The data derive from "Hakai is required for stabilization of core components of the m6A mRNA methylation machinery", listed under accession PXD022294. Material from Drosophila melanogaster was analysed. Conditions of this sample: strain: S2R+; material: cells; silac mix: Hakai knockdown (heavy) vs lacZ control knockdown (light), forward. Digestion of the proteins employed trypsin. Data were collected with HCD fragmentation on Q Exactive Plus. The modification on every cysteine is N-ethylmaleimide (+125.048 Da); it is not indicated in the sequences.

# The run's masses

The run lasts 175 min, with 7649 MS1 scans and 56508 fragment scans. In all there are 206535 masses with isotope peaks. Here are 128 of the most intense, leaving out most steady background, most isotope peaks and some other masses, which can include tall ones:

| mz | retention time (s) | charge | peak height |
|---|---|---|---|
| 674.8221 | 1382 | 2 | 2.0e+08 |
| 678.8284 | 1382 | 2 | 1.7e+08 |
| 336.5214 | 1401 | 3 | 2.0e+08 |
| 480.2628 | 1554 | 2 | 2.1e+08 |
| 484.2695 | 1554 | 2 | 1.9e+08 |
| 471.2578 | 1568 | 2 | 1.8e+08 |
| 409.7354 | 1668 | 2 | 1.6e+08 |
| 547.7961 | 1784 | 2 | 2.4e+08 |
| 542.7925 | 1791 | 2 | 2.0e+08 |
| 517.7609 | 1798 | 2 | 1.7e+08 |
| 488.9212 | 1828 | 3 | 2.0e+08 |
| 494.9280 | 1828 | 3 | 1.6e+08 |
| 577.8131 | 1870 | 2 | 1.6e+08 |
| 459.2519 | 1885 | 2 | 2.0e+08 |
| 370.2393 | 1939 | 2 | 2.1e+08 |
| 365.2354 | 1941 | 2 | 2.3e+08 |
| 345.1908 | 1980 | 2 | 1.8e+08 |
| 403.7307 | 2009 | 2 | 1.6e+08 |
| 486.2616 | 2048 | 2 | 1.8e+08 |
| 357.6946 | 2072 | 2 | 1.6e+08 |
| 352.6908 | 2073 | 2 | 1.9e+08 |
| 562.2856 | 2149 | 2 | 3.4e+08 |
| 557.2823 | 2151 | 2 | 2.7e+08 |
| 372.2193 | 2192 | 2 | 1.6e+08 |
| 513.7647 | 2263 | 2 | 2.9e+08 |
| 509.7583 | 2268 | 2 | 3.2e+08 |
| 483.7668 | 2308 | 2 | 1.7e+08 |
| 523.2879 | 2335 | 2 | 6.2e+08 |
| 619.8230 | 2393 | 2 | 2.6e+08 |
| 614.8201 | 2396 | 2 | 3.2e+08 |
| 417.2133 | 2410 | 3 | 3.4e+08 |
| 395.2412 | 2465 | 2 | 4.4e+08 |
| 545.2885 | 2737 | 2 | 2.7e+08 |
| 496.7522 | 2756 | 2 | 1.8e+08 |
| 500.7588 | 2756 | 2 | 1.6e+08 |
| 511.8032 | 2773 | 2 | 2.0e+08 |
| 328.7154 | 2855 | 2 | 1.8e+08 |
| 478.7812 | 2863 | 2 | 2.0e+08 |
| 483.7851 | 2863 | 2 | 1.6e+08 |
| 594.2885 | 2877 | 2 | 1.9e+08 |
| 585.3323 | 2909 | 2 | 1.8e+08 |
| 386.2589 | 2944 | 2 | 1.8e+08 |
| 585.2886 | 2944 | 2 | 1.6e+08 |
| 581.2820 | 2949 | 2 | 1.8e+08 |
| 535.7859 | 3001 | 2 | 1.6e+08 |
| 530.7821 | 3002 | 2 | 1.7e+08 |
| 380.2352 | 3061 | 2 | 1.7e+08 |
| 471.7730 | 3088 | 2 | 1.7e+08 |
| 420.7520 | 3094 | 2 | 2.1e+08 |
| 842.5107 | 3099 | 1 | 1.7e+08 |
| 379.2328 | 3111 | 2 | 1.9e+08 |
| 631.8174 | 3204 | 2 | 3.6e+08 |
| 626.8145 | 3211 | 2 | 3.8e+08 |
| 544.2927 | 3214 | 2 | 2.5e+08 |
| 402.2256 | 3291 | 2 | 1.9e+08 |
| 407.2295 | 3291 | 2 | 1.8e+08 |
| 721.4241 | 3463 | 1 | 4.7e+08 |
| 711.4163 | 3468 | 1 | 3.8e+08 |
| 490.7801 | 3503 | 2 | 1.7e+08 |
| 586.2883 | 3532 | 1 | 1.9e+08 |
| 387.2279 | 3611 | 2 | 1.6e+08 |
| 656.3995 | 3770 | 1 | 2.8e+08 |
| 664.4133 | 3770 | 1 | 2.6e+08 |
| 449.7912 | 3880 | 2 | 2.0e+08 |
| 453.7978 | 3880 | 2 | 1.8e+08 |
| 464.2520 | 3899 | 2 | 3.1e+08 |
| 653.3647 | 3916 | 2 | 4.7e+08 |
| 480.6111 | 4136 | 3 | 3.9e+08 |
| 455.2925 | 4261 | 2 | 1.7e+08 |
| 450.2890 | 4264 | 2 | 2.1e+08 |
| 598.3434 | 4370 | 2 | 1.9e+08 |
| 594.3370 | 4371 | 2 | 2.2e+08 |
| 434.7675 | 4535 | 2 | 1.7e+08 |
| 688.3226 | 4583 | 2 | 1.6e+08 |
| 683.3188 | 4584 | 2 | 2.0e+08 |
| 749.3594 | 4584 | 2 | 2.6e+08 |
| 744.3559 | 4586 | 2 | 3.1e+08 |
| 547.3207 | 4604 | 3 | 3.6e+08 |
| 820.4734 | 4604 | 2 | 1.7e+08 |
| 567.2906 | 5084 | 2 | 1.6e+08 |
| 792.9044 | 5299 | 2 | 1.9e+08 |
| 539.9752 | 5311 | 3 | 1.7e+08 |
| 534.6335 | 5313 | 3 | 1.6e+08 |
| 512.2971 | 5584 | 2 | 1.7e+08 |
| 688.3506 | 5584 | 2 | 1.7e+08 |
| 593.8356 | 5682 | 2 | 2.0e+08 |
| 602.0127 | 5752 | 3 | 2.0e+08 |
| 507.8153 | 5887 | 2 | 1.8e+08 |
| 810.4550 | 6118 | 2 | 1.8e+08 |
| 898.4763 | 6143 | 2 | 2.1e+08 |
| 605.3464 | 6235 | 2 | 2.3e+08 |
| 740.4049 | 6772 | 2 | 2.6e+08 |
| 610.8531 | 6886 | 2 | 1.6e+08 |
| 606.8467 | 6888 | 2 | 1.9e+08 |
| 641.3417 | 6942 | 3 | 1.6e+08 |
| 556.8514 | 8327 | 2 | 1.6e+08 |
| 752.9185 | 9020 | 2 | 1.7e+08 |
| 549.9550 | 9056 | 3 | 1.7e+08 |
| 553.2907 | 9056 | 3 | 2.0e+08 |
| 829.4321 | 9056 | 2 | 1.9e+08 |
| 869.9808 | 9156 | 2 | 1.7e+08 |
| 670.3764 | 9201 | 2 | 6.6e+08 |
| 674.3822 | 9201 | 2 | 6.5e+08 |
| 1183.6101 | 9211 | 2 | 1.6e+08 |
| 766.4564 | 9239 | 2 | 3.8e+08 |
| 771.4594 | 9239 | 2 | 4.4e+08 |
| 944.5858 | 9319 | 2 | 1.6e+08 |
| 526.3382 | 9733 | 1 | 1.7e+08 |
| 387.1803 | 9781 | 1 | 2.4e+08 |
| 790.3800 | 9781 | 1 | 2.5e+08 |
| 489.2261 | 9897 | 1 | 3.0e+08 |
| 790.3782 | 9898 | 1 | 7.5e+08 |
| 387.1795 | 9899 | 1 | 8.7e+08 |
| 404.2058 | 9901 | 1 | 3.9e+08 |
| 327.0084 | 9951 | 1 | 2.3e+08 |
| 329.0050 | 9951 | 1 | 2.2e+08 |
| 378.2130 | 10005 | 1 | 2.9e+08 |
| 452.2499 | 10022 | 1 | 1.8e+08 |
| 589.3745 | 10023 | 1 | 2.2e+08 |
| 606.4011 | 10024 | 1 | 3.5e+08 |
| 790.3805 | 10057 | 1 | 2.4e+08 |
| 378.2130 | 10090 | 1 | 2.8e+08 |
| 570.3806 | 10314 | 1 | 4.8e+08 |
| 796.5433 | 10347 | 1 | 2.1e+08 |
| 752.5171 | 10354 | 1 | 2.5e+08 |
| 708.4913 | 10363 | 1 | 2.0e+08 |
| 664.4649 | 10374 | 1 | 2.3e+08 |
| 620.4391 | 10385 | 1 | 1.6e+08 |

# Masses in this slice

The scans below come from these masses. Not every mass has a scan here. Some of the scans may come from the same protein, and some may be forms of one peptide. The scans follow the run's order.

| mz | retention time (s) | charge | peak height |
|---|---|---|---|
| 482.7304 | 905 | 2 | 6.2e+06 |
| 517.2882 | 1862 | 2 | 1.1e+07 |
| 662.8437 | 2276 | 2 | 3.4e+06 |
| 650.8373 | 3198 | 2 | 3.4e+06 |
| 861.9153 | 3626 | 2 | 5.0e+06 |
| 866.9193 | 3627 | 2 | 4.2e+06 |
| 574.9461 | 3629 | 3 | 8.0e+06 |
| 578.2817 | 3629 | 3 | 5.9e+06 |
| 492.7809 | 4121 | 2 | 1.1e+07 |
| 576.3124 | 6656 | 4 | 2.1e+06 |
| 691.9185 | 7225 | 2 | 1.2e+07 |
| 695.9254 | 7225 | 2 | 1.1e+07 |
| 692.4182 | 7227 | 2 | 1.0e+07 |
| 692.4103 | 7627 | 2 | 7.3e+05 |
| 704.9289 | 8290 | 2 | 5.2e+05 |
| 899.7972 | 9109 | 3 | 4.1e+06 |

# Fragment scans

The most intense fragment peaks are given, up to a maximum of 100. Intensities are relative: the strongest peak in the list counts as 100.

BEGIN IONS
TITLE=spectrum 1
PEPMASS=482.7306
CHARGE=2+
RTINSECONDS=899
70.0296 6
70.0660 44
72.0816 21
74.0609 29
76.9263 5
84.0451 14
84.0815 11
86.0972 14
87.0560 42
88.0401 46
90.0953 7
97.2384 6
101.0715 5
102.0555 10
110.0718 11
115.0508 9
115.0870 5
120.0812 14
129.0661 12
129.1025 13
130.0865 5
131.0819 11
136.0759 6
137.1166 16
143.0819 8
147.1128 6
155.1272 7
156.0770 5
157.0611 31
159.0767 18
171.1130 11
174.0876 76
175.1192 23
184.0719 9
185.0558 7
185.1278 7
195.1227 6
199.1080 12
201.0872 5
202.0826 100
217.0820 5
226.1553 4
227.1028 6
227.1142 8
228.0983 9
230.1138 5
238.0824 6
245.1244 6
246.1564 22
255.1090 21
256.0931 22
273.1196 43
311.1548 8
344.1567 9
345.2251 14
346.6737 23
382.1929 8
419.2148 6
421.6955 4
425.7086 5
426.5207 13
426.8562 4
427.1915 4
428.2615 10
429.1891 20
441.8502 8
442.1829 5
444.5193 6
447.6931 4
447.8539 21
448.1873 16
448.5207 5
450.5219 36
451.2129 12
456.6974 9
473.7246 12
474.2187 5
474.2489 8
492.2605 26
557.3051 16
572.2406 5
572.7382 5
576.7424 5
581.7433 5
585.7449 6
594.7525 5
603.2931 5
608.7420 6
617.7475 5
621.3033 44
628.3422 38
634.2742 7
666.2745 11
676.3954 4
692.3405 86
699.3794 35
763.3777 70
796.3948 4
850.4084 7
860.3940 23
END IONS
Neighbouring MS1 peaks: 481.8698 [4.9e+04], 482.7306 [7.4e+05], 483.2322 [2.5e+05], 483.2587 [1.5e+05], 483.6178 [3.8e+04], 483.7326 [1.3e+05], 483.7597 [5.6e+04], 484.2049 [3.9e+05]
Match: NSAAEM(ox)VAR
Certainty: 99%
Next best: none found
Interpreted peaks: 175.1192 is y1, 246.1564 is y2, 345.2251 is y3, 492.2605 is y4, 621.3033 is y5, 311.1548 is y5^2, 692.3405 is y6, 346.6737 is y6^2, 763.3777 is y7, 382.1929 is y7^2, 850.4084 is y8, 425.7086 is y8^2, 202.0826 is b2, 273.1196 is b3, 344.1567 is b4, 428.2615 is y4-64, 474.2489 is y4-18, 557.3051 is y5-64, 603.2931 is y5-18, 628.3422 is y6-64, 699.3794 is y7-64, 184.0719 is b2-18, 185.0558 is b2-17, 255.1090 is b3-18, 256.0931 is b3-17, 87.0560 is a1, 174.0876 is a2, 245.1244 is a3, 473.7246 is p-18^2, 474.2187 is p-17^2, 115.0870 is internal AA-28, 131.0819 is internal SA-28, 143.0819 is internal AA, 159.0767 is internal SA, 171.1130 is internal VA, 201.0872 is internal AE, 230.1138 is internal SAA, 72.0816 is V immonium, 84.0451 is E-18 immonium, 102.0555 is E immonium

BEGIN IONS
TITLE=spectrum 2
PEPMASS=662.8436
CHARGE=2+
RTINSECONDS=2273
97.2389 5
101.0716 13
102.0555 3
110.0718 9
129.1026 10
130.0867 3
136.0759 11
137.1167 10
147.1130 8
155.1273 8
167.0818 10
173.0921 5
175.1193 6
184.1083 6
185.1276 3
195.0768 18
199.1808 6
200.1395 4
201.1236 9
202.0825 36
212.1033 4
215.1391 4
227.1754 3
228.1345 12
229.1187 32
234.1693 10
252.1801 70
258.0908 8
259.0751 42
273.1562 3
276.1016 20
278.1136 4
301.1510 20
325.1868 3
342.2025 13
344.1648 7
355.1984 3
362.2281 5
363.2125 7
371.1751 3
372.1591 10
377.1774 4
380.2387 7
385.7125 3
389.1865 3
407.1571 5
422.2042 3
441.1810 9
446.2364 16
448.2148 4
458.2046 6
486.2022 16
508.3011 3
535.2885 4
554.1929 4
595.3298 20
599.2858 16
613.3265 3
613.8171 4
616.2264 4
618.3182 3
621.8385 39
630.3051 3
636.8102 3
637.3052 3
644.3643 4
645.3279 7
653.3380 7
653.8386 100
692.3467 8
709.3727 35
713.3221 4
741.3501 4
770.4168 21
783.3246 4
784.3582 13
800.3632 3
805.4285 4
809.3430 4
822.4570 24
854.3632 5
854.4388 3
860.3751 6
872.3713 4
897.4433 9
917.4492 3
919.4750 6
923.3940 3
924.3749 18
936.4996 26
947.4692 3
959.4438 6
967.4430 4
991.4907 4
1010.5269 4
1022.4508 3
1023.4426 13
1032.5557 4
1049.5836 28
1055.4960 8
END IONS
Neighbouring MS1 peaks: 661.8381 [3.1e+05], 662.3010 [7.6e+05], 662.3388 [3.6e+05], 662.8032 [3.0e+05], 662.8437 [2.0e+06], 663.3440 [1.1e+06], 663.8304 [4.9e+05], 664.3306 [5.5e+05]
Match: QM(ox)LNLNSQQPK(+8)
Certainty: 99%
Next best: none found
Interpreted peaks: 155.1273 is y1, 252.1801 is y2, 380.2387 is y3, 508.3011 is y4, 595.3298 is y5, 709.3727 is y6, 822.4570 is y7, 936.4996 is y8, 1049.5836 is y9, 276.1016 is b2, 389.1865 is b3, 137.1167 is y1-18, 234.1693 is y2-18, 362.2281 is y3-18, 363.2125 is y3-17, 692.3467 is y6-17, 805.4285 is y7-17, 919.4750 is y8-17, 1032.5557 is y9-17, 212.1033 is b2-64, 258.0908 is b2-18, 259.0751 is b2-17, 325.1868 is b3-64, 371.1751 is b3-18, 372.1591 is b3-17, 486.2022 is b4-17, 599.2858 is b5-17, 800.3632 is b7-17, 1055.4960 is b9-18, 101.0716 is a1, 653.8386 is p-18^2, 200.1395 is internal LN-28, 202.0825 is internal NS, 228.1345 is internal LN

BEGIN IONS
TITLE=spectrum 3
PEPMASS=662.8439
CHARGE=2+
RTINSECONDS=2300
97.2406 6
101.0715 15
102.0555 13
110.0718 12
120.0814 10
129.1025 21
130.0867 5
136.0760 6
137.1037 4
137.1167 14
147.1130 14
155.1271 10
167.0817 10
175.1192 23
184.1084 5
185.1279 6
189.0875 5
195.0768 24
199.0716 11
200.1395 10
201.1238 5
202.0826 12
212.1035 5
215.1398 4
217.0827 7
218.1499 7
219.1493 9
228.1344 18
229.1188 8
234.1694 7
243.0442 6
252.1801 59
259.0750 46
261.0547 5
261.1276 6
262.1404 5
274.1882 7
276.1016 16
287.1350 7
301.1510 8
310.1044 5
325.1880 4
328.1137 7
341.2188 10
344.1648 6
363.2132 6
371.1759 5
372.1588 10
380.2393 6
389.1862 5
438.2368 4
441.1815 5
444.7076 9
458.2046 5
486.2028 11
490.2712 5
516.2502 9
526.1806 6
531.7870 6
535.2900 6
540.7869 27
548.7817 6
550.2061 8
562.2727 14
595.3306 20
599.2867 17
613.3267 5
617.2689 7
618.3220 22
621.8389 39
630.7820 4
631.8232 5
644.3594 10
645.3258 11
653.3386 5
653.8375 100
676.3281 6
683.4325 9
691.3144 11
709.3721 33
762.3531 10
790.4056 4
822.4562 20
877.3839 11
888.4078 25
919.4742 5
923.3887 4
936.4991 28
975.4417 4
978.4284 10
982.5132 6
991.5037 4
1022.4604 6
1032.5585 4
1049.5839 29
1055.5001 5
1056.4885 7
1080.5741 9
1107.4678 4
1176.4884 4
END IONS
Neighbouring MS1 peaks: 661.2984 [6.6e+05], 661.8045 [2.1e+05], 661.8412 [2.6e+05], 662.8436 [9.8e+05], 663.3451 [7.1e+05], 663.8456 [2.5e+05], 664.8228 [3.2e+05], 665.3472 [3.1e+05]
Same precursor as scan 2 and at about the same time. The peaks in common include scan 2's y1, y2, y3, y5, y6, y7, y8 and y9.
Match: QM(ox)LNLNSQQPK(+8)
Certainty: 99%
Next best: none found
Interpreted peaks: 155.1271 is y1, 252.1801 is y2, 380.2393 is y3, 595.3306 is y5, 709.3721 is y6, 822.4562 is y7, 936.4991 is y8, 1049.5839 is y9, 276.1016 is b2, 389.1862 is b3, 137.1167 is y1-18, 234.1694 is y2-18, 363.2132 is y3-17, 919.4742 is y8-17, 1032.5585 is y9-17, 212.1035 is b2-64, 259.0750 is b2-17, 325.1880 is b3-64, 371.1759 is b3-18, 372.1588 is b3-17, 486.2028 is b4-17, 599.2867 is b5-17, 1055.5001 is b9-18, 1056.4885 is b9-17, 101.0715 is a1, 653.8375 is p-18^2, 341.2188 is internal LNL

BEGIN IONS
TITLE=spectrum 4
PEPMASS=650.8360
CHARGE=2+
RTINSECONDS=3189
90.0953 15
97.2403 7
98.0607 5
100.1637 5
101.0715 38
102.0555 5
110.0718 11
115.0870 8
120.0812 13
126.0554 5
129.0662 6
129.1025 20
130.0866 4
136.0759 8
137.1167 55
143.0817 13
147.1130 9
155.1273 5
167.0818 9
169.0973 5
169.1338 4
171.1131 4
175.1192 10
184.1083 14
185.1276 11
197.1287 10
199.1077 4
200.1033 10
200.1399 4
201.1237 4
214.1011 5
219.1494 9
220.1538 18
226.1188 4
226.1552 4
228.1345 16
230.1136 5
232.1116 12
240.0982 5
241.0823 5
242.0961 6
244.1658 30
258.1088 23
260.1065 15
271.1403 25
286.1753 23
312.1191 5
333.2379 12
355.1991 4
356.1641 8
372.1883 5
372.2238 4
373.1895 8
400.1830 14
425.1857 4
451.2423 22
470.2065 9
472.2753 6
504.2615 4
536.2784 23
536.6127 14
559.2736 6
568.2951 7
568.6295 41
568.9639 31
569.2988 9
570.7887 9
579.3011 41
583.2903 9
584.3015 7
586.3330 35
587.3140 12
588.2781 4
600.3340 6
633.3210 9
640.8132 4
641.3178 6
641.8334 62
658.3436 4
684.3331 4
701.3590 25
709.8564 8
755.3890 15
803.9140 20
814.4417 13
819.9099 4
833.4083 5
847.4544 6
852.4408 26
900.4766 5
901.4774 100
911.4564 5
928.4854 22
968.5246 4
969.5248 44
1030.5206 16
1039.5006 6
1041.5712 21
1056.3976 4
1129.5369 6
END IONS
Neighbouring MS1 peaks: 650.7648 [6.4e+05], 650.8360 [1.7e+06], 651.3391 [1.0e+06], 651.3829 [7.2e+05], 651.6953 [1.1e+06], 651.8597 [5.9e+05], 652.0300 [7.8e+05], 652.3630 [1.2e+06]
Match: QMLNLNSQQPK
Certainty: 90%
Next best: none found
Interpreted peaks: 147.1130 is y1, 244.1658 is y2, 372.2238 is y3, 587.3140 is y5, 701.3590 is y6, 814.4417 is y7, 928.4854 is y8, 1041.5712 is y9, 260.1065 is b2, 373.1895 is b3, 129.1025 is y1-18, 130.0866 is y1-17, 226.1552 is y2-18, 355.1991 is y3-17, 569.2988 is y5-18, 684.3331 is y6-17, 242.0961 is b2-18, 356.1641 is b3-17, 470.2065 is b4-17, 583.2903 is b5-17, 1039.5006 is b9-18, 101.0715 is a1, 232.1116 is a2, 641.8334 is p-18^2

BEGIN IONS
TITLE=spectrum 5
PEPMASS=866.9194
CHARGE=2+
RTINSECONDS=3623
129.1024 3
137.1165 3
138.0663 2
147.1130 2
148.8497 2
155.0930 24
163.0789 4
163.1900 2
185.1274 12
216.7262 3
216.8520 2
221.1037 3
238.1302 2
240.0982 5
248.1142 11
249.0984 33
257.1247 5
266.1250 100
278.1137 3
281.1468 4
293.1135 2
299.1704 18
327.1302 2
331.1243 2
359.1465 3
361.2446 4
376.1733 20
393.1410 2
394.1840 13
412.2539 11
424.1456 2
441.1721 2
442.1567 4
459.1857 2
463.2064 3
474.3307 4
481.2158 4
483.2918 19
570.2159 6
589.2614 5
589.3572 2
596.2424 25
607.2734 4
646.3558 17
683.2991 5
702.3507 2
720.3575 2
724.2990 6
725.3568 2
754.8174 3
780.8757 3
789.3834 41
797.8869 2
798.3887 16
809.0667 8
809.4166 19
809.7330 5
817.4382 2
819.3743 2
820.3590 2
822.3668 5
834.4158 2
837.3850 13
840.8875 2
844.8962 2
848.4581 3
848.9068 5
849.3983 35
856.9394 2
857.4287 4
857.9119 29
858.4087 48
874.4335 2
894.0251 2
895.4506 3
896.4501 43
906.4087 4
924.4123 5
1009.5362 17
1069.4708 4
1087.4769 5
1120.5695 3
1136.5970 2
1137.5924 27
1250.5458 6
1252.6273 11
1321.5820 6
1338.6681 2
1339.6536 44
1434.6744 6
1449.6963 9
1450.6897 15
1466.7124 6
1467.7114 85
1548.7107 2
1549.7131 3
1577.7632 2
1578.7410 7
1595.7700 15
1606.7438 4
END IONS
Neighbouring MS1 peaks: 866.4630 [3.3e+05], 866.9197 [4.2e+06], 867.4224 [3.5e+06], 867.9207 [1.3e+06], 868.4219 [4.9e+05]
Match: HQQSDQLSYYAINR(+10)
Certainty: 99%
Next best: none found
Interpreted peaks: 185.1274 is y1, 299.1704 is y2, 412.2539 is y3, 483.2918 is y4, 646.3558 is y5, 809.4166 is y6, 896.4501 is y7, 1009.5362 is y8, 1137.5924 is y9, 1252.6273 is y10, 1339.6536 is y11, 1467.7114 is y12, 1595.7700 is y13, 798.3887 is y13^2, 266.1250 is b2, 394.1840 is b3, 481.2158 is b4, 596.2424 is b5, 724.2990 is b6, 837.3850 is b7, 924.4123 is b8, 1087.4769 is b9, 1250.5458 is b10, 1321.5820 is b11, 1434.6744 is b12, 1548.7107 is b13, 1120.5695 is y9-17, 1449.6963 is y12-18, 1450.6897 is y12-17, 725.3568 is y12-18^2, 1577.7632 is y13-18, 1578.7410 is y13-17, 789.3834 is y13-18^2, 248.1142 is b2-18, 249.0984 is b2-17, 376.1733 is b3-18, 463.2064 is b4-18, 819.3743 is b7-18, 820.3590 is b7-17, 906.4087 is b8-18, 1069.4708 is b9-18, 238.1302 is a2, 857.9119 is p-18^2, 858.4087 is p-17^2, 257.1247 is internal QQ, 331.1243 is internal QSD, 459.1857 is internal QQSD, 1549.7131 is b13 M+1

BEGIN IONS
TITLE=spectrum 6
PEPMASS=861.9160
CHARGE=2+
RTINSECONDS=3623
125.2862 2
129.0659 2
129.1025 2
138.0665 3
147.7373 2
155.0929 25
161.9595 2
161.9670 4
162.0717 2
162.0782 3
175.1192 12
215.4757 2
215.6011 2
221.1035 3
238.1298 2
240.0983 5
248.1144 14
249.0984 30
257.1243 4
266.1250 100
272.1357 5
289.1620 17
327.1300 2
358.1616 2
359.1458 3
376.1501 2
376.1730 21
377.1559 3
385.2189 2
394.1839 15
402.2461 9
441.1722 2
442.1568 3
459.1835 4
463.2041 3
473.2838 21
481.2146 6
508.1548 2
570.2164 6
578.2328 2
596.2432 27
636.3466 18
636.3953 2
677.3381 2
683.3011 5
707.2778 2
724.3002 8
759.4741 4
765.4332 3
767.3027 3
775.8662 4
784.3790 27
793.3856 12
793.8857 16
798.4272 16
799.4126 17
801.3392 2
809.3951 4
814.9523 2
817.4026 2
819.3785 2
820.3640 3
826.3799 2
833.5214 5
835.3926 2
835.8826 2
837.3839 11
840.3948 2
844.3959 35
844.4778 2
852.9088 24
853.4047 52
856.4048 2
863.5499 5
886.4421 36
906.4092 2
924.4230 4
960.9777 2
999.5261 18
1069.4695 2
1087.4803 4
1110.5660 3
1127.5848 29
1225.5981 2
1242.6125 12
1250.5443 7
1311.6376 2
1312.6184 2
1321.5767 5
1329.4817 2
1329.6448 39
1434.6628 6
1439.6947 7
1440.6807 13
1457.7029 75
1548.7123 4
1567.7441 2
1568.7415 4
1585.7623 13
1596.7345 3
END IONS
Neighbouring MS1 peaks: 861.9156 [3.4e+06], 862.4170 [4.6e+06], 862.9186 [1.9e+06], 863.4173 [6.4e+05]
Compared with scan 5, this peptide measures about 10.01 Da lighter. Shared peaks include scan 5's b6, b7, b8, b9, b10, b11, b12 and b13. Shifted by that mass: scan 5's y1 to 175.1192, y2 to 289.1620, y3 to 402.2461, y4 to 473.2838, y5 to 636.3466.
Match: HQQSDQLSYYAINR
Certainty: 99%
Next best: none found
Interpreted peaks: 175.1192 is y1, 289.1620 is y2, 402.2461 is y3, 473.2838 is y4, 636.3466 is y5, 799.4126 is y6, 886.4421 is y7, 999.5261 is y8, 1127.5848 is y9, 1242.6125 is y10, 1329.6448 is y11, 1457.7029 is y12, 1585.7623 is y13, 793.3856 is y13^2, 266.1250 is b2, 394.1839 is b3, 481.2146 is b4, 596.2432 is b5, 724.3002 is b6, 837.3839 is b7, 924.4230 is b8, 1087.4803 is b9, 1250.5443 is b10, 1321.5767 is b11, 1434.6628 is b12, 1548.7123 is b13, 272.1357 is y2-17, 385.2189 is y3-17, 1110.5660 is y9-17, 1311.6376 is y11-18, 1312.6184 is y11-17, 1439.6947 is y12-18, 1440.6807 is y12-17, 1567.7441 is y13-18, 1568.7415 is y13-17, 784.3790 is y13-18^2, 248.1144 is b2-18, 249.0984 is b2-17, 376.1730 is b3-18, 377.1559 is b3-17, 463.2041 is b4-18, 578.2328 is b5-18, 707.2778 is b6-17, 819.3785 is b7-18, 820.3640 is b7-17, 906.4092 is b8-18, 1069.4695 is b9-18, 238.1298 is a2, 809.3951 is a7, 852.9088 is p-18^2, 853.4047 is p-17^2, 257.1243 is internal QQ, 459.1835 is internal QQSD, 793.8857 is y13^2 M+1

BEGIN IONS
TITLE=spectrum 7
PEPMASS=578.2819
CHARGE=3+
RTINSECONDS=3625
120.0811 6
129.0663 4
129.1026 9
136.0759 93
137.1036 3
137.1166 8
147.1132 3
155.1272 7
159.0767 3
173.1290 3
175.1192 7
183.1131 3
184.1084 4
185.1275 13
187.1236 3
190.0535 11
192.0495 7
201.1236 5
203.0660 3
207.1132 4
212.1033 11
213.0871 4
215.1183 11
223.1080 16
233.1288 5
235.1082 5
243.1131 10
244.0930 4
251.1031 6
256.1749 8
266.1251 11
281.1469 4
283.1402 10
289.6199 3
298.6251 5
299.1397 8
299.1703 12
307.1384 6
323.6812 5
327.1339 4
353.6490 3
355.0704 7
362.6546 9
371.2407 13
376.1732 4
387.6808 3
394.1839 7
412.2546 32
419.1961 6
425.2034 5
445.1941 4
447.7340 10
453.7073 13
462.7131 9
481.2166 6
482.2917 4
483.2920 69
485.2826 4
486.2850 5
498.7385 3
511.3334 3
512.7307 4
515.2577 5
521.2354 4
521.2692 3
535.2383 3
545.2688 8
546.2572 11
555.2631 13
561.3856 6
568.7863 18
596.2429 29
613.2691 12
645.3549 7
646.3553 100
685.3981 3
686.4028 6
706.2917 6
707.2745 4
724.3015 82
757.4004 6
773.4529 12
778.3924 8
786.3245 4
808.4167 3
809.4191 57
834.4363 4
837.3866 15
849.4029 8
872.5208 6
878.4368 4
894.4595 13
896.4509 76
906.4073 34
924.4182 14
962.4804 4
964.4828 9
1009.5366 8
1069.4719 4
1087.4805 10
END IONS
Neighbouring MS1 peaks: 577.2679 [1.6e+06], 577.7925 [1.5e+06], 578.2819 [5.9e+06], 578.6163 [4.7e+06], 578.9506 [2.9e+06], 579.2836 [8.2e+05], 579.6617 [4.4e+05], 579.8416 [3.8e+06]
Same neutral mass as scan 5, at another charge and at about the same time. Recurring here: that scan's y1, y2, y3, y4, y5, y6, y7 and y8.
Match: HQQSDQLSYYAINR(+10)
Certainty: 99%
Next best: none found
Interpreted peaks: 185.1275 is y1, 299.1703 is y2, 412.2546 is y3, 483.2920 is y4, 646.3553 is y5, 323.6812 is y5^2, 809.4191 is y6, 896.4509 is y7, 1009.5366 is y8, 266.1251 is b2, 394.1839 is b3, 481.2166 is b4, 596.2429 is b5, 298.6251 is b5^2, 724.3015 is b6, 362.6546 is b6^2, 837.3866 is b7, 419.1961 is b7^2, 924.4182 is b8, 462.7131 is b8^2, 1087.4805 is b9, 878.4368 is y7-18, 376.1732 is b3-18, 289.6199 is b5-18^2, 706.2917 is b6-18, 707.2745 is b6-17, 353.6490 is b6-18^2, 906.4073 is b8-18, 453.7073 is b8-18^2, 1069.4719 is b9-18, 535.2383 is b9-18^2, 173.1290 is internal LS-28, 183.1131 is internal LS-18, 201.1236 is internal LS, 203.0660 is internal SD, 207.1132 is internal YA-28, 223.1080 is internal SY-28, 235.1082 is internal YA, 244.0930 is internal DQ, 251.1031 is internal SY, 299.1397 is internal YY-28, 327.1339 is internal YY, 136.0759 is Y immonium

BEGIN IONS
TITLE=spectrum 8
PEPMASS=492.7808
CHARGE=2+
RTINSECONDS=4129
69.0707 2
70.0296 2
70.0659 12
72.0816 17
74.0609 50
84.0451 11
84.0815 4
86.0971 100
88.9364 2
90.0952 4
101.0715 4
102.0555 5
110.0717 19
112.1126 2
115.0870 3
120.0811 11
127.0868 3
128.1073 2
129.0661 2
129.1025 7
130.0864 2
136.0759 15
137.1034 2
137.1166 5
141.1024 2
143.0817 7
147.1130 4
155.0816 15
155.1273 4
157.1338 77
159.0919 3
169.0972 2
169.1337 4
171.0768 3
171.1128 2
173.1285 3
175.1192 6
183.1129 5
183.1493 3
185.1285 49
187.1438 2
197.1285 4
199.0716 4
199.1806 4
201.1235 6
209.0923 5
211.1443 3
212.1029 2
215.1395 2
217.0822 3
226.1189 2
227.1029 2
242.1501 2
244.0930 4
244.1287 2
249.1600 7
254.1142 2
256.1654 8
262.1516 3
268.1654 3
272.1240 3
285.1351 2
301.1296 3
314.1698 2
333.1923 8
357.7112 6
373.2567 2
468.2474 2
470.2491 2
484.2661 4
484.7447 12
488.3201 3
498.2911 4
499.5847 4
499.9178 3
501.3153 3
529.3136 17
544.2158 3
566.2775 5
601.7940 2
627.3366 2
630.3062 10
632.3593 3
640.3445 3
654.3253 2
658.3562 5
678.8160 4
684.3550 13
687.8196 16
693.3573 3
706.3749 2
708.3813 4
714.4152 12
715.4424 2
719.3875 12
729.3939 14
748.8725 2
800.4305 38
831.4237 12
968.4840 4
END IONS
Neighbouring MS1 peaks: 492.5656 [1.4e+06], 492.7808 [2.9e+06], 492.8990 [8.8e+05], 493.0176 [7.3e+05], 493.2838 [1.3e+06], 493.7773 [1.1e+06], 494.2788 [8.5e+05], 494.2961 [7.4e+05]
Match: ALAAEPVWK
Certainty: 99%
Next best: none found
Interpreted peaks: 147.1130 is y1, 333.1923 is y2, 529.3136 is y4, 658.3562 is y5, 729.3939 is y6, 800.4305 is y7, 185.1285 is b2, 256.1654 is b3, 129.1025 is y1-18, 130.0864 is y1-17, 640.3445 is y5-18, 157.1338 is a2, 484.2661 is p-17^2, 115.0870 is internal AA-28, 143.0817 is internal AA, 169.1337 is internal PV-28, 197.1285 is internal PV, 209.0923 is internal EP-18, 227.1029 is internal EP, 254.1142 is internal AAE-18, 272.1240 is internal AAE, 70.0659 is P immonium, 72.0816 is V immonium, 84.0451 is E-18 immonium, 84.0815 is K-17 immonium, 86.0971 is L/I immonium, 102.0555 is E immonium, 159.0919 is W immonium

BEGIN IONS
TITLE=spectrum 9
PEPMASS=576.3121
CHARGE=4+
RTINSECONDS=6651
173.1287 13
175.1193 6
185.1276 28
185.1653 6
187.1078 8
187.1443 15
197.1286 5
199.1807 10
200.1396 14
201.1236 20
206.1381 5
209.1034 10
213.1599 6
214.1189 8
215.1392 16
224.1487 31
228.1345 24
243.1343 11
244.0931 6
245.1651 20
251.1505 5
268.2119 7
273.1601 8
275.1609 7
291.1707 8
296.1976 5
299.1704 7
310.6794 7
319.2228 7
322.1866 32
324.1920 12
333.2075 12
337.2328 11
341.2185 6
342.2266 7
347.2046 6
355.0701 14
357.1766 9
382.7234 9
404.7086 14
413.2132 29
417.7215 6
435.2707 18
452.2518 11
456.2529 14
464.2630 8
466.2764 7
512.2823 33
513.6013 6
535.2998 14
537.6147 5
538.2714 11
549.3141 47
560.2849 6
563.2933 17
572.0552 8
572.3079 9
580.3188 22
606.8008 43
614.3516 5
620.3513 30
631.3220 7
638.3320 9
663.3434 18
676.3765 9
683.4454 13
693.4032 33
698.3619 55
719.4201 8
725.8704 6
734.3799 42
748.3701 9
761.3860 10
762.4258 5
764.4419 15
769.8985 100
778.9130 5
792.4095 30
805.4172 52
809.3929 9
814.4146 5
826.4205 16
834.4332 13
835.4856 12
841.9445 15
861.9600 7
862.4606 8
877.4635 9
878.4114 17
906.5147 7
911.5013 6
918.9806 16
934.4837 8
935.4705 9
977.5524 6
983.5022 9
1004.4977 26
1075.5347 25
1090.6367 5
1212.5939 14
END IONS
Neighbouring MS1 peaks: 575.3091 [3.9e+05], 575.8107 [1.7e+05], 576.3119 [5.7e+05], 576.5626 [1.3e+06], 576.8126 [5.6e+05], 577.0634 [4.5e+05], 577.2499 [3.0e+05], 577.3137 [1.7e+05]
Match: SK(+8)IENLAAAALHAGCVANIHR(+10)
Certainty: 99%
Next best: none found
Interpreted peaks: 185.1276 is y1, 322.1866 is y2, 435.2707 is y3, 549.3141 is y4, 275.1609 is y4^2, 620.3513 is y5, 310.6794 is y5^2, 719.4201 is y6, 1004.4977 is y8, 1075.5347 is y9, 538.2714 is y9^2, 1212.5939 is y10, 606.8008 is y10^2, 663.3434 is y11^2, 734.3799 is y13^2, 769.8985 is y14^2, 513.6013 is y14^3, 805.4172 is y15^2, 861.9600 is y16^2, 918.9806 is y17^2, 983.5022 is y18^2, 224.1487 is b2, 337.2328 is b3, 466.2764 is b4, 580.3188 is b5, 693.4032 is b6, 347.2046 is b6^2, 764.4419 is b7, 382.7234 is b7^2, 835.4856 is b8, 906.5147 is b9, 977.5524 is b10, 1090.6367 is b11, 614.3516 is b12^2, 792.4095 is b15^2, 841.9445 is b16^2, 877.4635 is b17^2, 934.4837 is b18^2, 725.8704 is y13-17^2, 761.3860 is y14-17^2, 206.1381 is b2-18, 319.2228 is b3-18, 563.2933 is b5-17, 676.3765 is b6-17, 572.0552 is p-17^4, 200.1396 is internal NL-28, 209.1034 is internal HA, 214.1189 is internal AAA, 215.1392 is internal IE-28, 228.1345 is internal NL, 243.1343 is internal IE, 244.0931 is internal EN, 251.1505 is internal LH, 299.1704 is internal NLA, 357.1766 is internal IEN, 572.3079 is p-17^4 M+1, 862.4606 is y16^2 M+1

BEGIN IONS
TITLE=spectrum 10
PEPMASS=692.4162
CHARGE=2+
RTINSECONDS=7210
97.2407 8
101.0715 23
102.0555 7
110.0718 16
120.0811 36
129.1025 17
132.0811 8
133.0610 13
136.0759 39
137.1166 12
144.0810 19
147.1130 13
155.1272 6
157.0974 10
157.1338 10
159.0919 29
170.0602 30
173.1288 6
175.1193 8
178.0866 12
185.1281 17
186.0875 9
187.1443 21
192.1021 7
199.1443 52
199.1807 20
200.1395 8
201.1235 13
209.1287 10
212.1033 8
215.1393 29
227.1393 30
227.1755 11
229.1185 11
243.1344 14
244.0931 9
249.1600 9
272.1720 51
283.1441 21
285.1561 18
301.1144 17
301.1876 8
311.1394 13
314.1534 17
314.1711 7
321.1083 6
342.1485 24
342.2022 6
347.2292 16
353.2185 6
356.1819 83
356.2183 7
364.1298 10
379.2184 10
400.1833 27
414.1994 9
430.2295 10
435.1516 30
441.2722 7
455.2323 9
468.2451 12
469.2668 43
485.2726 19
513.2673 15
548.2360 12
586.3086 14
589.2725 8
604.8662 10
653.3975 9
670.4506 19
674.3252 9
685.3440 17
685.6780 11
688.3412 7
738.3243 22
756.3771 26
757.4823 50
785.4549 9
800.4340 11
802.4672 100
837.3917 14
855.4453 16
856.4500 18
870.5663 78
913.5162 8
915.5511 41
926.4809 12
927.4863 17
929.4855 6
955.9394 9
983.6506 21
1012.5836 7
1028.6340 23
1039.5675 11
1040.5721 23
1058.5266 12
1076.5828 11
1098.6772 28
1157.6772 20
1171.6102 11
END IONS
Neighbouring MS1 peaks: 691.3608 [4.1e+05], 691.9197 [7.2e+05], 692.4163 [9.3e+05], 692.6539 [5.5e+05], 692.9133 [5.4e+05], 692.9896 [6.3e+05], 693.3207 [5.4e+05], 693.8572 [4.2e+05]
Match: VGQDIISPIISIK picked at isotope +1
Certainty: 90%
Next best: none found
Interpreted peaks: 147.1130 is y1, 347.2292 is y3, 670.4506 is y6, 757.4823 is y7, 870.5663 is y8, 983.6506 is y9, 1098.6772 is y10, 157.0974 is b2, 285.1561 is b3, 400.1833 is b4, 513.2673 is b5, 604.8662 is y11-18^2, 129.1025 is a2, 485.2726 is a5, 101.0715 is Q immonium

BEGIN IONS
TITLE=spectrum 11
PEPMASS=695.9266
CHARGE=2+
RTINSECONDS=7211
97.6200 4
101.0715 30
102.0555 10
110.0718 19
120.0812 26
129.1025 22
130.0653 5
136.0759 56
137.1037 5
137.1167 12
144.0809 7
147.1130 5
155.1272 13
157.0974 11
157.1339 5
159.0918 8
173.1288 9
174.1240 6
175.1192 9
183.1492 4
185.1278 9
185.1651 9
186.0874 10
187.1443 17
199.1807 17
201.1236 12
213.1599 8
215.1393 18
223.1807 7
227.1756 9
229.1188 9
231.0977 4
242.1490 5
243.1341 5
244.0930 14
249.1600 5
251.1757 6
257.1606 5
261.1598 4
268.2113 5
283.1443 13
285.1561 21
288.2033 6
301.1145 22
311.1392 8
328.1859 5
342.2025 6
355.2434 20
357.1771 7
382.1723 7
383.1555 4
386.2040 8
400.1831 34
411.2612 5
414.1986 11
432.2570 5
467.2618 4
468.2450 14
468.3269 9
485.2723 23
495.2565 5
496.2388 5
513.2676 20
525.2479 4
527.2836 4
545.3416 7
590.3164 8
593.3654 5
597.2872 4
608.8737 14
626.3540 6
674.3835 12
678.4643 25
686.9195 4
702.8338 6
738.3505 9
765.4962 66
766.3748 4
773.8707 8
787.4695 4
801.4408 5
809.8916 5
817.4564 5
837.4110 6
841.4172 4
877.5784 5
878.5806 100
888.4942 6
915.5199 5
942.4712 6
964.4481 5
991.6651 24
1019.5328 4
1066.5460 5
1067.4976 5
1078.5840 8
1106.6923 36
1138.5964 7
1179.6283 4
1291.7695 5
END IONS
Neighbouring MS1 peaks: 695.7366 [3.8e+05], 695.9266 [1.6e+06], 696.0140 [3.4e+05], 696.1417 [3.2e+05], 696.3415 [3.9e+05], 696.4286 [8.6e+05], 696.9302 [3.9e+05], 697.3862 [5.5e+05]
Match: VGQDIISPIISIK(+8)
Certainty: 99%
Next best: none found
Interpreted peaks: 155.1272 is y1, 268.2113 is y2, 355.2434 is y3, 468.3269 is y4, 678.4643 is y6, 765.4962 is y7, 878.5806 is y8, 991.6651 is y9, 1106.6923 is y10, 1291.7695 is y12, 157.0974 is b2, 285.1561 is b3, 400.1831 is b4, 513.2676 is b5, 626.3540 is b6, 137.1167 is y1-18, 545.3416 is y10-17^2, 608.8737 is y11-18^2, 382.1723 is b4-18, 383.1555 is b4-17, 495.2565 is b5-18, 496.2388 is b5-17, 129.1025 is a2, 257.1606 is a3, 485.2723 is a5, 686.9195 is p-18^2, 173.1288 is internal IS-28, 186.0874 is internal GQ, 199.1807 is internal II-28, 201.1236 is internal IS, 227.1756 is internal II, 229.1188 is internal DI, 244.0930 is internal QD, 301.1145 is internal GQD, 342.2025 is internal DII, 357.1771 is internal QDI, 411.2612 is internal IISP, 414.1986 is internal GQDI, 101.0715 is Q immonium

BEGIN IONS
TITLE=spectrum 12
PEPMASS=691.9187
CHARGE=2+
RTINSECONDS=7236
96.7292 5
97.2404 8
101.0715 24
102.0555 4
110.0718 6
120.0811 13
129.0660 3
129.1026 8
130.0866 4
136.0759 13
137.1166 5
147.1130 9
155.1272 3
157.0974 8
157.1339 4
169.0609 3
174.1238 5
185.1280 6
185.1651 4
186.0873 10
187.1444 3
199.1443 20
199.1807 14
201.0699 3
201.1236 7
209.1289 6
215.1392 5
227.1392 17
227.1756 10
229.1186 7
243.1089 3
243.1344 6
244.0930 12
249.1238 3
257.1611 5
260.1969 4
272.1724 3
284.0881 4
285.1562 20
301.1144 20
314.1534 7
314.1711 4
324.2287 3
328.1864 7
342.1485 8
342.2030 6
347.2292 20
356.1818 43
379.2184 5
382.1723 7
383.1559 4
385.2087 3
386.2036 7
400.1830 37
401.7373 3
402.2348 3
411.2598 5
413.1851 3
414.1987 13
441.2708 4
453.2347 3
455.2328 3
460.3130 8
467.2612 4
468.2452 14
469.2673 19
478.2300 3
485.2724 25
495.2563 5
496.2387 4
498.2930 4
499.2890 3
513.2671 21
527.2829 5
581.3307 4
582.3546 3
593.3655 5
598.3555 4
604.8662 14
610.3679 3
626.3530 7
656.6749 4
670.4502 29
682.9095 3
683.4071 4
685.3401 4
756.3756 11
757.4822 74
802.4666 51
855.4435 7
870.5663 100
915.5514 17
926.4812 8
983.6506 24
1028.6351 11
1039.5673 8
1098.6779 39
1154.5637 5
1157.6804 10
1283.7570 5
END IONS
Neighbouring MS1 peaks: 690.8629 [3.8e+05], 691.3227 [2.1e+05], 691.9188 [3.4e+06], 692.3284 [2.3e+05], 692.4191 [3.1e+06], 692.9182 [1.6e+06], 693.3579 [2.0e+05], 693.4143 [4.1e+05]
Relative to scan 11, the neutral mass is about 8.02 Da lighter. Shared peaks include that scan's b2, b3, b4, b5 and b6. Moved by the same mass: that scan's y1 to 147.1130, y2 to 260.1969, y3 to 347.2292, y4 to 460.3130, y6 to 670.4502.
Match: VGQDIISPIISIK
Certainty: 99%
Next best: none found
Interpreted peaks: 147.1130 is y1, 260.1969 is y2, 347.2292 is y3, 460.3130 is y4, 670.4502 is y6, 757.4822 is y7, 870.5663 is y8, 983.6506 is y9, 1098.6779 is y10, 1283.7570 is y12, 157.0974 is b2, 285.1562 is b3, 400.1830 is b4, 513.2671 is b5, 626.3530 is b6, 130.0866 is y1-17, 604.8662 is y11-18^2, 382.1723 is b4-18, 383.1559 is b4-17, 495.2563 is b5-18, 496.2387 is b5-17, 129.1026 is a2, 257.1611 is a3, 485.2724 is a5, 598.3555 is a6, 682.9095 is p-18^2, 683.4071 is p-17^2, 186.0873 is internal GQ, 199.1807 is internal II-28, 201.1236 is internal IS, 227.1756 is internal II, 229.1186 is internal DI, 244.0930 is internal QD, 301.1144 is internal GQD, 324.2287 is internal PII, 342.2030 is internal DII, 411.2598 is internal IISP, 414.1987 is internal GQDI, 101.0715 is Q immonium

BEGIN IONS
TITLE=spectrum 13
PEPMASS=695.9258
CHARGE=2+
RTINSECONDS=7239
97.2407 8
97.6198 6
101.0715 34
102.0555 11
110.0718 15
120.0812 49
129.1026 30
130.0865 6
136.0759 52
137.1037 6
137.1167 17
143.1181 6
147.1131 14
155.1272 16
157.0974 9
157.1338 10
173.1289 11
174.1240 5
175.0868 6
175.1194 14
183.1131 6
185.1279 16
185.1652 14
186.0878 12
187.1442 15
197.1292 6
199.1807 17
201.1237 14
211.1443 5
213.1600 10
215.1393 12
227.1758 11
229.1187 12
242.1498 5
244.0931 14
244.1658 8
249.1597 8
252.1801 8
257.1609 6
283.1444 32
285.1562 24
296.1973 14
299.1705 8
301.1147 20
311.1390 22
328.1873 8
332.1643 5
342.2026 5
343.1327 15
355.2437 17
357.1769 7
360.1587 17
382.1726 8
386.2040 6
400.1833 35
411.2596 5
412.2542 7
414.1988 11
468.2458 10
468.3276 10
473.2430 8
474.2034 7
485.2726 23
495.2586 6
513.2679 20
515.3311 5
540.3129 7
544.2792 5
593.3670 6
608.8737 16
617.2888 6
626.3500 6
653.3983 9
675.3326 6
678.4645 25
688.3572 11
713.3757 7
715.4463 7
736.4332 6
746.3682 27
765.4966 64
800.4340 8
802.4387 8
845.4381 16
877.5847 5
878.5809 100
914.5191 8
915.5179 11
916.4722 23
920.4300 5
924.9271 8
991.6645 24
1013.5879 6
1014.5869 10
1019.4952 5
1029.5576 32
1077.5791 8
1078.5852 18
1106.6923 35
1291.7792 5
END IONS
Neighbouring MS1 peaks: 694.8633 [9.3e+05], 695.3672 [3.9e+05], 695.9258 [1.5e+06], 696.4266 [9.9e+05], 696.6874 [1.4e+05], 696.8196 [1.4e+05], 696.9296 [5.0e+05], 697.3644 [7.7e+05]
Same precursor as scan 11 and at about the same time. The peaks in common include that scan's y3, y4, y6, y7, y8, y9, y10 and y12.
Match: VGQDIISPIISIK(+8)
Certainty: 99%
Next best: none found
Interpreted peaks: 155.1272 is y1, 355.2437 is y3, 468.3276 is y4, 678.4645 is y6, 765.4966 is y7, 878.5809 is y8, 991.6645 is y9, 1106.6923 is y10, 1291.7792 is y12, 157.0974 is b2, 285.1562 is b3, 400.1833 is b4, 513.2679 is b5, 626.3500 is b6, 137.1167 is y1-18, 608.8737 is y11-18^2, 382.1726 is b4-18, 495.2586 is b5-18, 129.1026 is a2, 257.1609 is a3, 485.2726 is a5, 301.1147 is internal GQD, 342.2026 is internal DII, 357.1769 is internal QDI, 411.2596 is internal IISP, 414.1988 is internal GQDI, 101.0715 is Q immonium

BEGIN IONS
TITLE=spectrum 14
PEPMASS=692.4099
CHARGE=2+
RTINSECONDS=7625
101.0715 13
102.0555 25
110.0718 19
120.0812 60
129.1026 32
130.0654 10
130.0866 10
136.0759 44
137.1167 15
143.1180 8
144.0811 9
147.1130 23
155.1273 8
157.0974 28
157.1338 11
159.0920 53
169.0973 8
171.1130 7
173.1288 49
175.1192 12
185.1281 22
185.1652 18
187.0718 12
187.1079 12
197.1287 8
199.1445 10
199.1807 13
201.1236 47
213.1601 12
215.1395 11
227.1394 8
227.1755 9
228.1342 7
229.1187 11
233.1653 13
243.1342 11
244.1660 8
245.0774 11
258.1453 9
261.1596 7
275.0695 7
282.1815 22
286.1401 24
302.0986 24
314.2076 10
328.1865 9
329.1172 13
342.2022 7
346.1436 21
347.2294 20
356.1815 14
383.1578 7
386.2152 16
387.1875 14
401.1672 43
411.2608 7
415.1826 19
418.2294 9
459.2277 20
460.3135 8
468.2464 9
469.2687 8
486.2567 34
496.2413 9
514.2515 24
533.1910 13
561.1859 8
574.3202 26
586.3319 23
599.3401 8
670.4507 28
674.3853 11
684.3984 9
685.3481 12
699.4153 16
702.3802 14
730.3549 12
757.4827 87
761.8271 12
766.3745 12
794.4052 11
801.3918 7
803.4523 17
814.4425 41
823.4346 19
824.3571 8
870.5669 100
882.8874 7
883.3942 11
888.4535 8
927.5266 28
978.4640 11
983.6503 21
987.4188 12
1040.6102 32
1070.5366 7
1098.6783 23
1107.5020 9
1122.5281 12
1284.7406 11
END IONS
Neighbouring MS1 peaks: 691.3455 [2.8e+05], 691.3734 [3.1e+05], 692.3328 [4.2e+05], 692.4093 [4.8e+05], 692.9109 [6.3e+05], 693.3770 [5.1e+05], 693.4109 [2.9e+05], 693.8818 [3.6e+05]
Against scan 12, this peptide measures about 0.98 Da heavier. Shared peaks include scan 12's y1, y3, y4, y6, y7, y8, y9 and y10. Shifted by that mass: that scan's b3 to 286.1401, b4 to 401.1672, b5 to 514.2515, y12 to 1284.7406.
Match: VGQ(deam)DIISPIISIK
Certainty: 99%
Next best: none found
Interpreted peaks: 147.1130 is y1, 347.2294 is y3, 460.3135 is y4, 670.4507 is y6, 757.4827 is y7, 870.5669 is y8, 983.6503 is y9, 1098.6783 is y10, 1284.7406 is y12, 157.0974 is b2, 286.1401 is b3, 401.1672 is b4, 514.2515 is b5, 130.0866 is y1-17, 383.1578 is b4-18, 496.2413 is b5-18, 129.1026 is a2, 258.1453 is a3, 486.2567 is a5, 302.0986 is internal GQ(deam)D, 314.2076 is internal IIS, 342.2022 is internal DII, 411.2608 is internal IISP, 415.1826 is internal GQ(deam)DI

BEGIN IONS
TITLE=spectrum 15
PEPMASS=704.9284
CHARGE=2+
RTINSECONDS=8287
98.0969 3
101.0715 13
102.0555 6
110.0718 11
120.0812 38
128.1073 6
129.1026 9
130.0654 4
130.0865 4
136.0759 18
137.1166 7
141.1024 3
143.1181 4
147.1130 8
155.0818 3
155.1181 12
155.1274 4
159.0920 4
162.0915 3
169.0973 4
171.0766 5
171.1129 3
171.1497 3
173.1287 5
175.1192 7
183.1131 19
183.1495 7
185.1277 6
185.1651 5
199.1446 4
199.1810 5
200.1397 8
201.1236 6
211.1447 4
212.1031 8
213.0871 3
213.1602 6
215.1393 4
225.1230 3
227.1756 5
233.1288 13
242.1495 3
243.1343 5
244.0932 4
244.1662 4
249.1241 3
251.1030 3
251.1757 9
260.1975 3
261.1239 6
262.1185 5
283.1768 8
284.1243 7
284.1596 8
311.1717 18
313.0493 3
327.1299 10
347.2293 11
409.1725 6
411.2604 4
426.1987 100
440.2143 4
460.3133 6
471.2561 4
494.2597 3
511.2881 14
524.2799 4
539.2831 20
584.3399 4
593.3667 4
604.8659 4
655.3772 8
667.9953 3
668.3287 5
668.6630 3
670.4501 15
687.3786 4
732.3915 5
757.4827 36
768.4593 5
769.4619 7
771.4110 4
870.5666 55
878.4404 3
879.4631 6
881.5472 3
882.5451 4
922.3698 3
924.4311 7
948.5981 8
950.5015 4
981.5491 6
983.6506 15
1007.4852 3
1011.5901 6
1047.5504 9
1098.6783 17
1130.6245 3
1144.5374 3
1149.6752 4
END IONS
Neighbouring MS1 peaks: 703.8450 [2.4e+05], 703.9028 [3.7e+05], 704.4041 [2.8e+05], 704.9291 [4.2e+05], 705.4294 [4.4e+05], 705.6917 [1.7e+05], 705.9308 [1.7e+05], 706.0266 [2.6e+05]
Compared with scan 12, the neutral mass is about 26.02 Da heavier. The peaks in common include scan 12's y2, y3, y4, y6, y7, y8, y9 and y10. Moved by the same mass: scan 12's b2 to 183.1131, b3 to 311.1717, b4 to 426.1987, b5 to 539.2831.
Match: (+26)-VGQDIISPIISIK
Certainty: 90%
Next best: none found
Interpreted peaks: 147.1130 is y1, 260.1975 is y2, 347.2293 is y3, 460.3133 is y4, 670.4501 is y6, 757.4827 is y7, 870.5666 is y8, 983.6506 is y9, 1098.6783 is y10, 183.1131 is b2, 311.1717 is b3, 426.1987 is b4, 539.2831 is b5, 129.1026 is y1-18, 130.0865 is y1-17, 604.8659 is y11-18^2, 409.1725 is b4-17, 98.0969 is a1, 155.1181 is a2, 283.1768 is a3, 511.2881 is a5, 173.1287 is internal IS-28, 183.1495 is internal PI-28, 199.1810 is internal II-28, 201.1236 is internal IS, 211.1447 is internal PI, 227.1756 is internal II, 244.0932 is internal QD, 411.2604 is internal IISP, 101.0715 is Q immonium

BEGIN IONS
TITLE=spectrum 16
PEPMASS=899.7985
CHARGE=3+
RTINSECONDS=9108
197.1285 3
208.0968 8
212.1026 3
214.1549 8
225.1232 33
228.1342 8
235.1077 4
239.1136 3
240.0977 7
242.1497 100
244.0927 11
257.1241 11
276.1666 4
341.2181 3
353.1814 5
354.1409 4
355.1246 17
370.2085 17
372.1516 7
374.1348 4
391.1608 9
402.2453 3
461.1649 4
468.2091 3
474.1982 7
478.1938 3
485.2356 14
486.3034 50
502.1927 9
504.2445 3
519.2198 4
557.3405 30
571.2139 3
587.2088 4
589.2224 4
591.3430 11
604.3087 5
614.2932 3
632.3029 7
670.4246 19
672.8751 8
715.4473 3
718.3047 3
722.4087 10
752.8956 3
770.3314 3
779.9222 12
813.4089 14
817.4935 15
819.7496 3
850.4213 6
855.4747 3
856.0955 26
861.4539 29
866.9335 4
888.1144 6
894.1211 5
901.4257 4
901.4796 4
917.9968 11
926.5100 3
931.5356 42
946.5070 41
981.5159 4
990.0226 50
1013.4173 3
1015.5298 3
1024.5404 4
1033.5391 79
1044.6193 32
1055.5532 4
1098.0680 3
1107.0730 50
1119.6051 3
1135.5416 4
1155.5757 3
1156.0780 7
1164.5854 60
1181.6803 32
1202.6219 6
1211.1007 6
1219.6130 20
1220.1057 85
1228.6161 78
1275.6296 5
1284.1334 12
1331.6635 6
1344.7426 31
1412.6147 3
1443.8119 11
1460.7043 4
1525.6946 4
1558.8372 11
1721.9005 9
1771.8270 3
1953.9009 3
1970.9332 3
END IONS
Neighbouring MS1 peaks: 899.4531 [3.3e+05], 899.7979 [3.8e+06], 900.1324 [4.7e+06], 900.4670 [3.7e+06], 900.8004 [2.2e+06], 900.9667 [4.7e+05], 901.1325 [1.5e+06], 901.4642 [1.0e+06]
Match: IQQDFSSGLYDVYHLNFLAPITR
Certainty: 99%
Next best: none found
Interpreted peaks: 276.1666 is y2, 486.3034 is y4, 557.3405 is y5, 670.4246 is y6, 817.4935 is y7, 931.5356 is y8, 1044.6193 is y9, 1181.6803 is y10, 591.3430 is y10^2, 1344.7426 is y11, 672.8751 is y11^2, 1443.8119 is y12, 722.4087 is y12^2, 1558.8372 is y13, 779.9222 is y13^2, 1721.9005 is y14, 861.4539 is y14^2, 917.9968 is y15^2, 946.5070 is y16^2, 990.0226 is y17^2, 1033.5391 is y18^2, 1107.0730 is y19^2, 1164.5854 is y20^2, 1228.6161 is y21^2, 242.1497 is b2, 370.2085 is b3, 485.2356 is b4, 632.3029 is b5, 981.5159 is y17-17^2, 1024.5404 is y18-18^2, 1098.0680 is y19-18^2, 1155.5757 is y20-18^2, 1156.0780 is y20-17^2, 1219.6130 is y21-18^2, 1220.1057 is y21-17^2, 1284.1334 is y22-17^2, 225.1232 is b2-17, 353.1814 is b3-17, 468.2091 is b4-17, 614.2932 is b5-18, 214.1549 is a2, 604.3087 is a5, 894.1211 is p-17^3, 228.1342 is internal LN, 235.1077 is internal FS, 244.0927 is internal QD, 257.1241 is internal QQ, 372.1516 is internal QQD, 391.1608 is internal QDF, 478.1938 is internal QDFS, 519.2198 is internal QQDF

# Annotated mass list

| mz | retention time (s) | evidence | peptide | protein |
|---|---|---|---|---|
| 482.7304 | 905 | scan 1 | NSAAEM(ox)VAR | Slh |
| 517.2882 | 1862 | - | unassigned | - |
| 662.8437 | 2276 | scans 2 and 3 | QM(ox)LNLNSQQPK(+8) | Slh |
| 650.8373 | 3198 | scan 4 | QMLNLNSQQPK | Slh |
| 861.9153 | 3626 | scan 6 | HQQSDQLSYYAINR | Slh |
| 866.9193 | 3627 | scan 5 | HQQSDQLSYYAINR(+10) | Slh |
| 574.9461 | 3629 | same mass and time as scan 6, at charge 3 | HQQSDQLSYYAINR | Slh |
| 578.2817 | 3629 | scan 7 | HQQSDQLSYYAINR(+10) | Slh |
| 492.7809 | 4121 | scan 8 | ALAAEPVWK | Slh |
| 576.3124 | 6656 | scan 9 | SK(+8)IENLAAAALHAGCVANIHR(+10) | Slh |
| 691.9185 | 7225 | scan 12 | VGQDIISPIISIK | Slh |
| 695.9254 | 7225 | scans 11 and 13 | VGQDIISPIISIK(+8) | Slh |
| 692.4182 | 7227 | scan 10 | VGQDIISPIISIK picked at isotope +1 | Slh |
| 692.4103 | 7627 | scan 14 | VGQ(deam)DIISPIISIK | Slh |
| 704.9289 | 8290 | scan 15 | (+26)-VGQDIISPIISIK | Slh |
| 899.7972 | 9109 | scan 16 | IQQDFSSGLYDVYHLNFLAPITR | Slh |

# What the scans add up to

- Scans 1, 2, 3, 4, 5, 6, 7, 8, 9, 10, 11, 12, 13, 14, 15 and 16: 7 peptides of Protein sly1 homolog (Slh, Q24179). These scans cover residues 14-33, 40-52, 91-134, 154-167 and 204-212 of its 639 residues.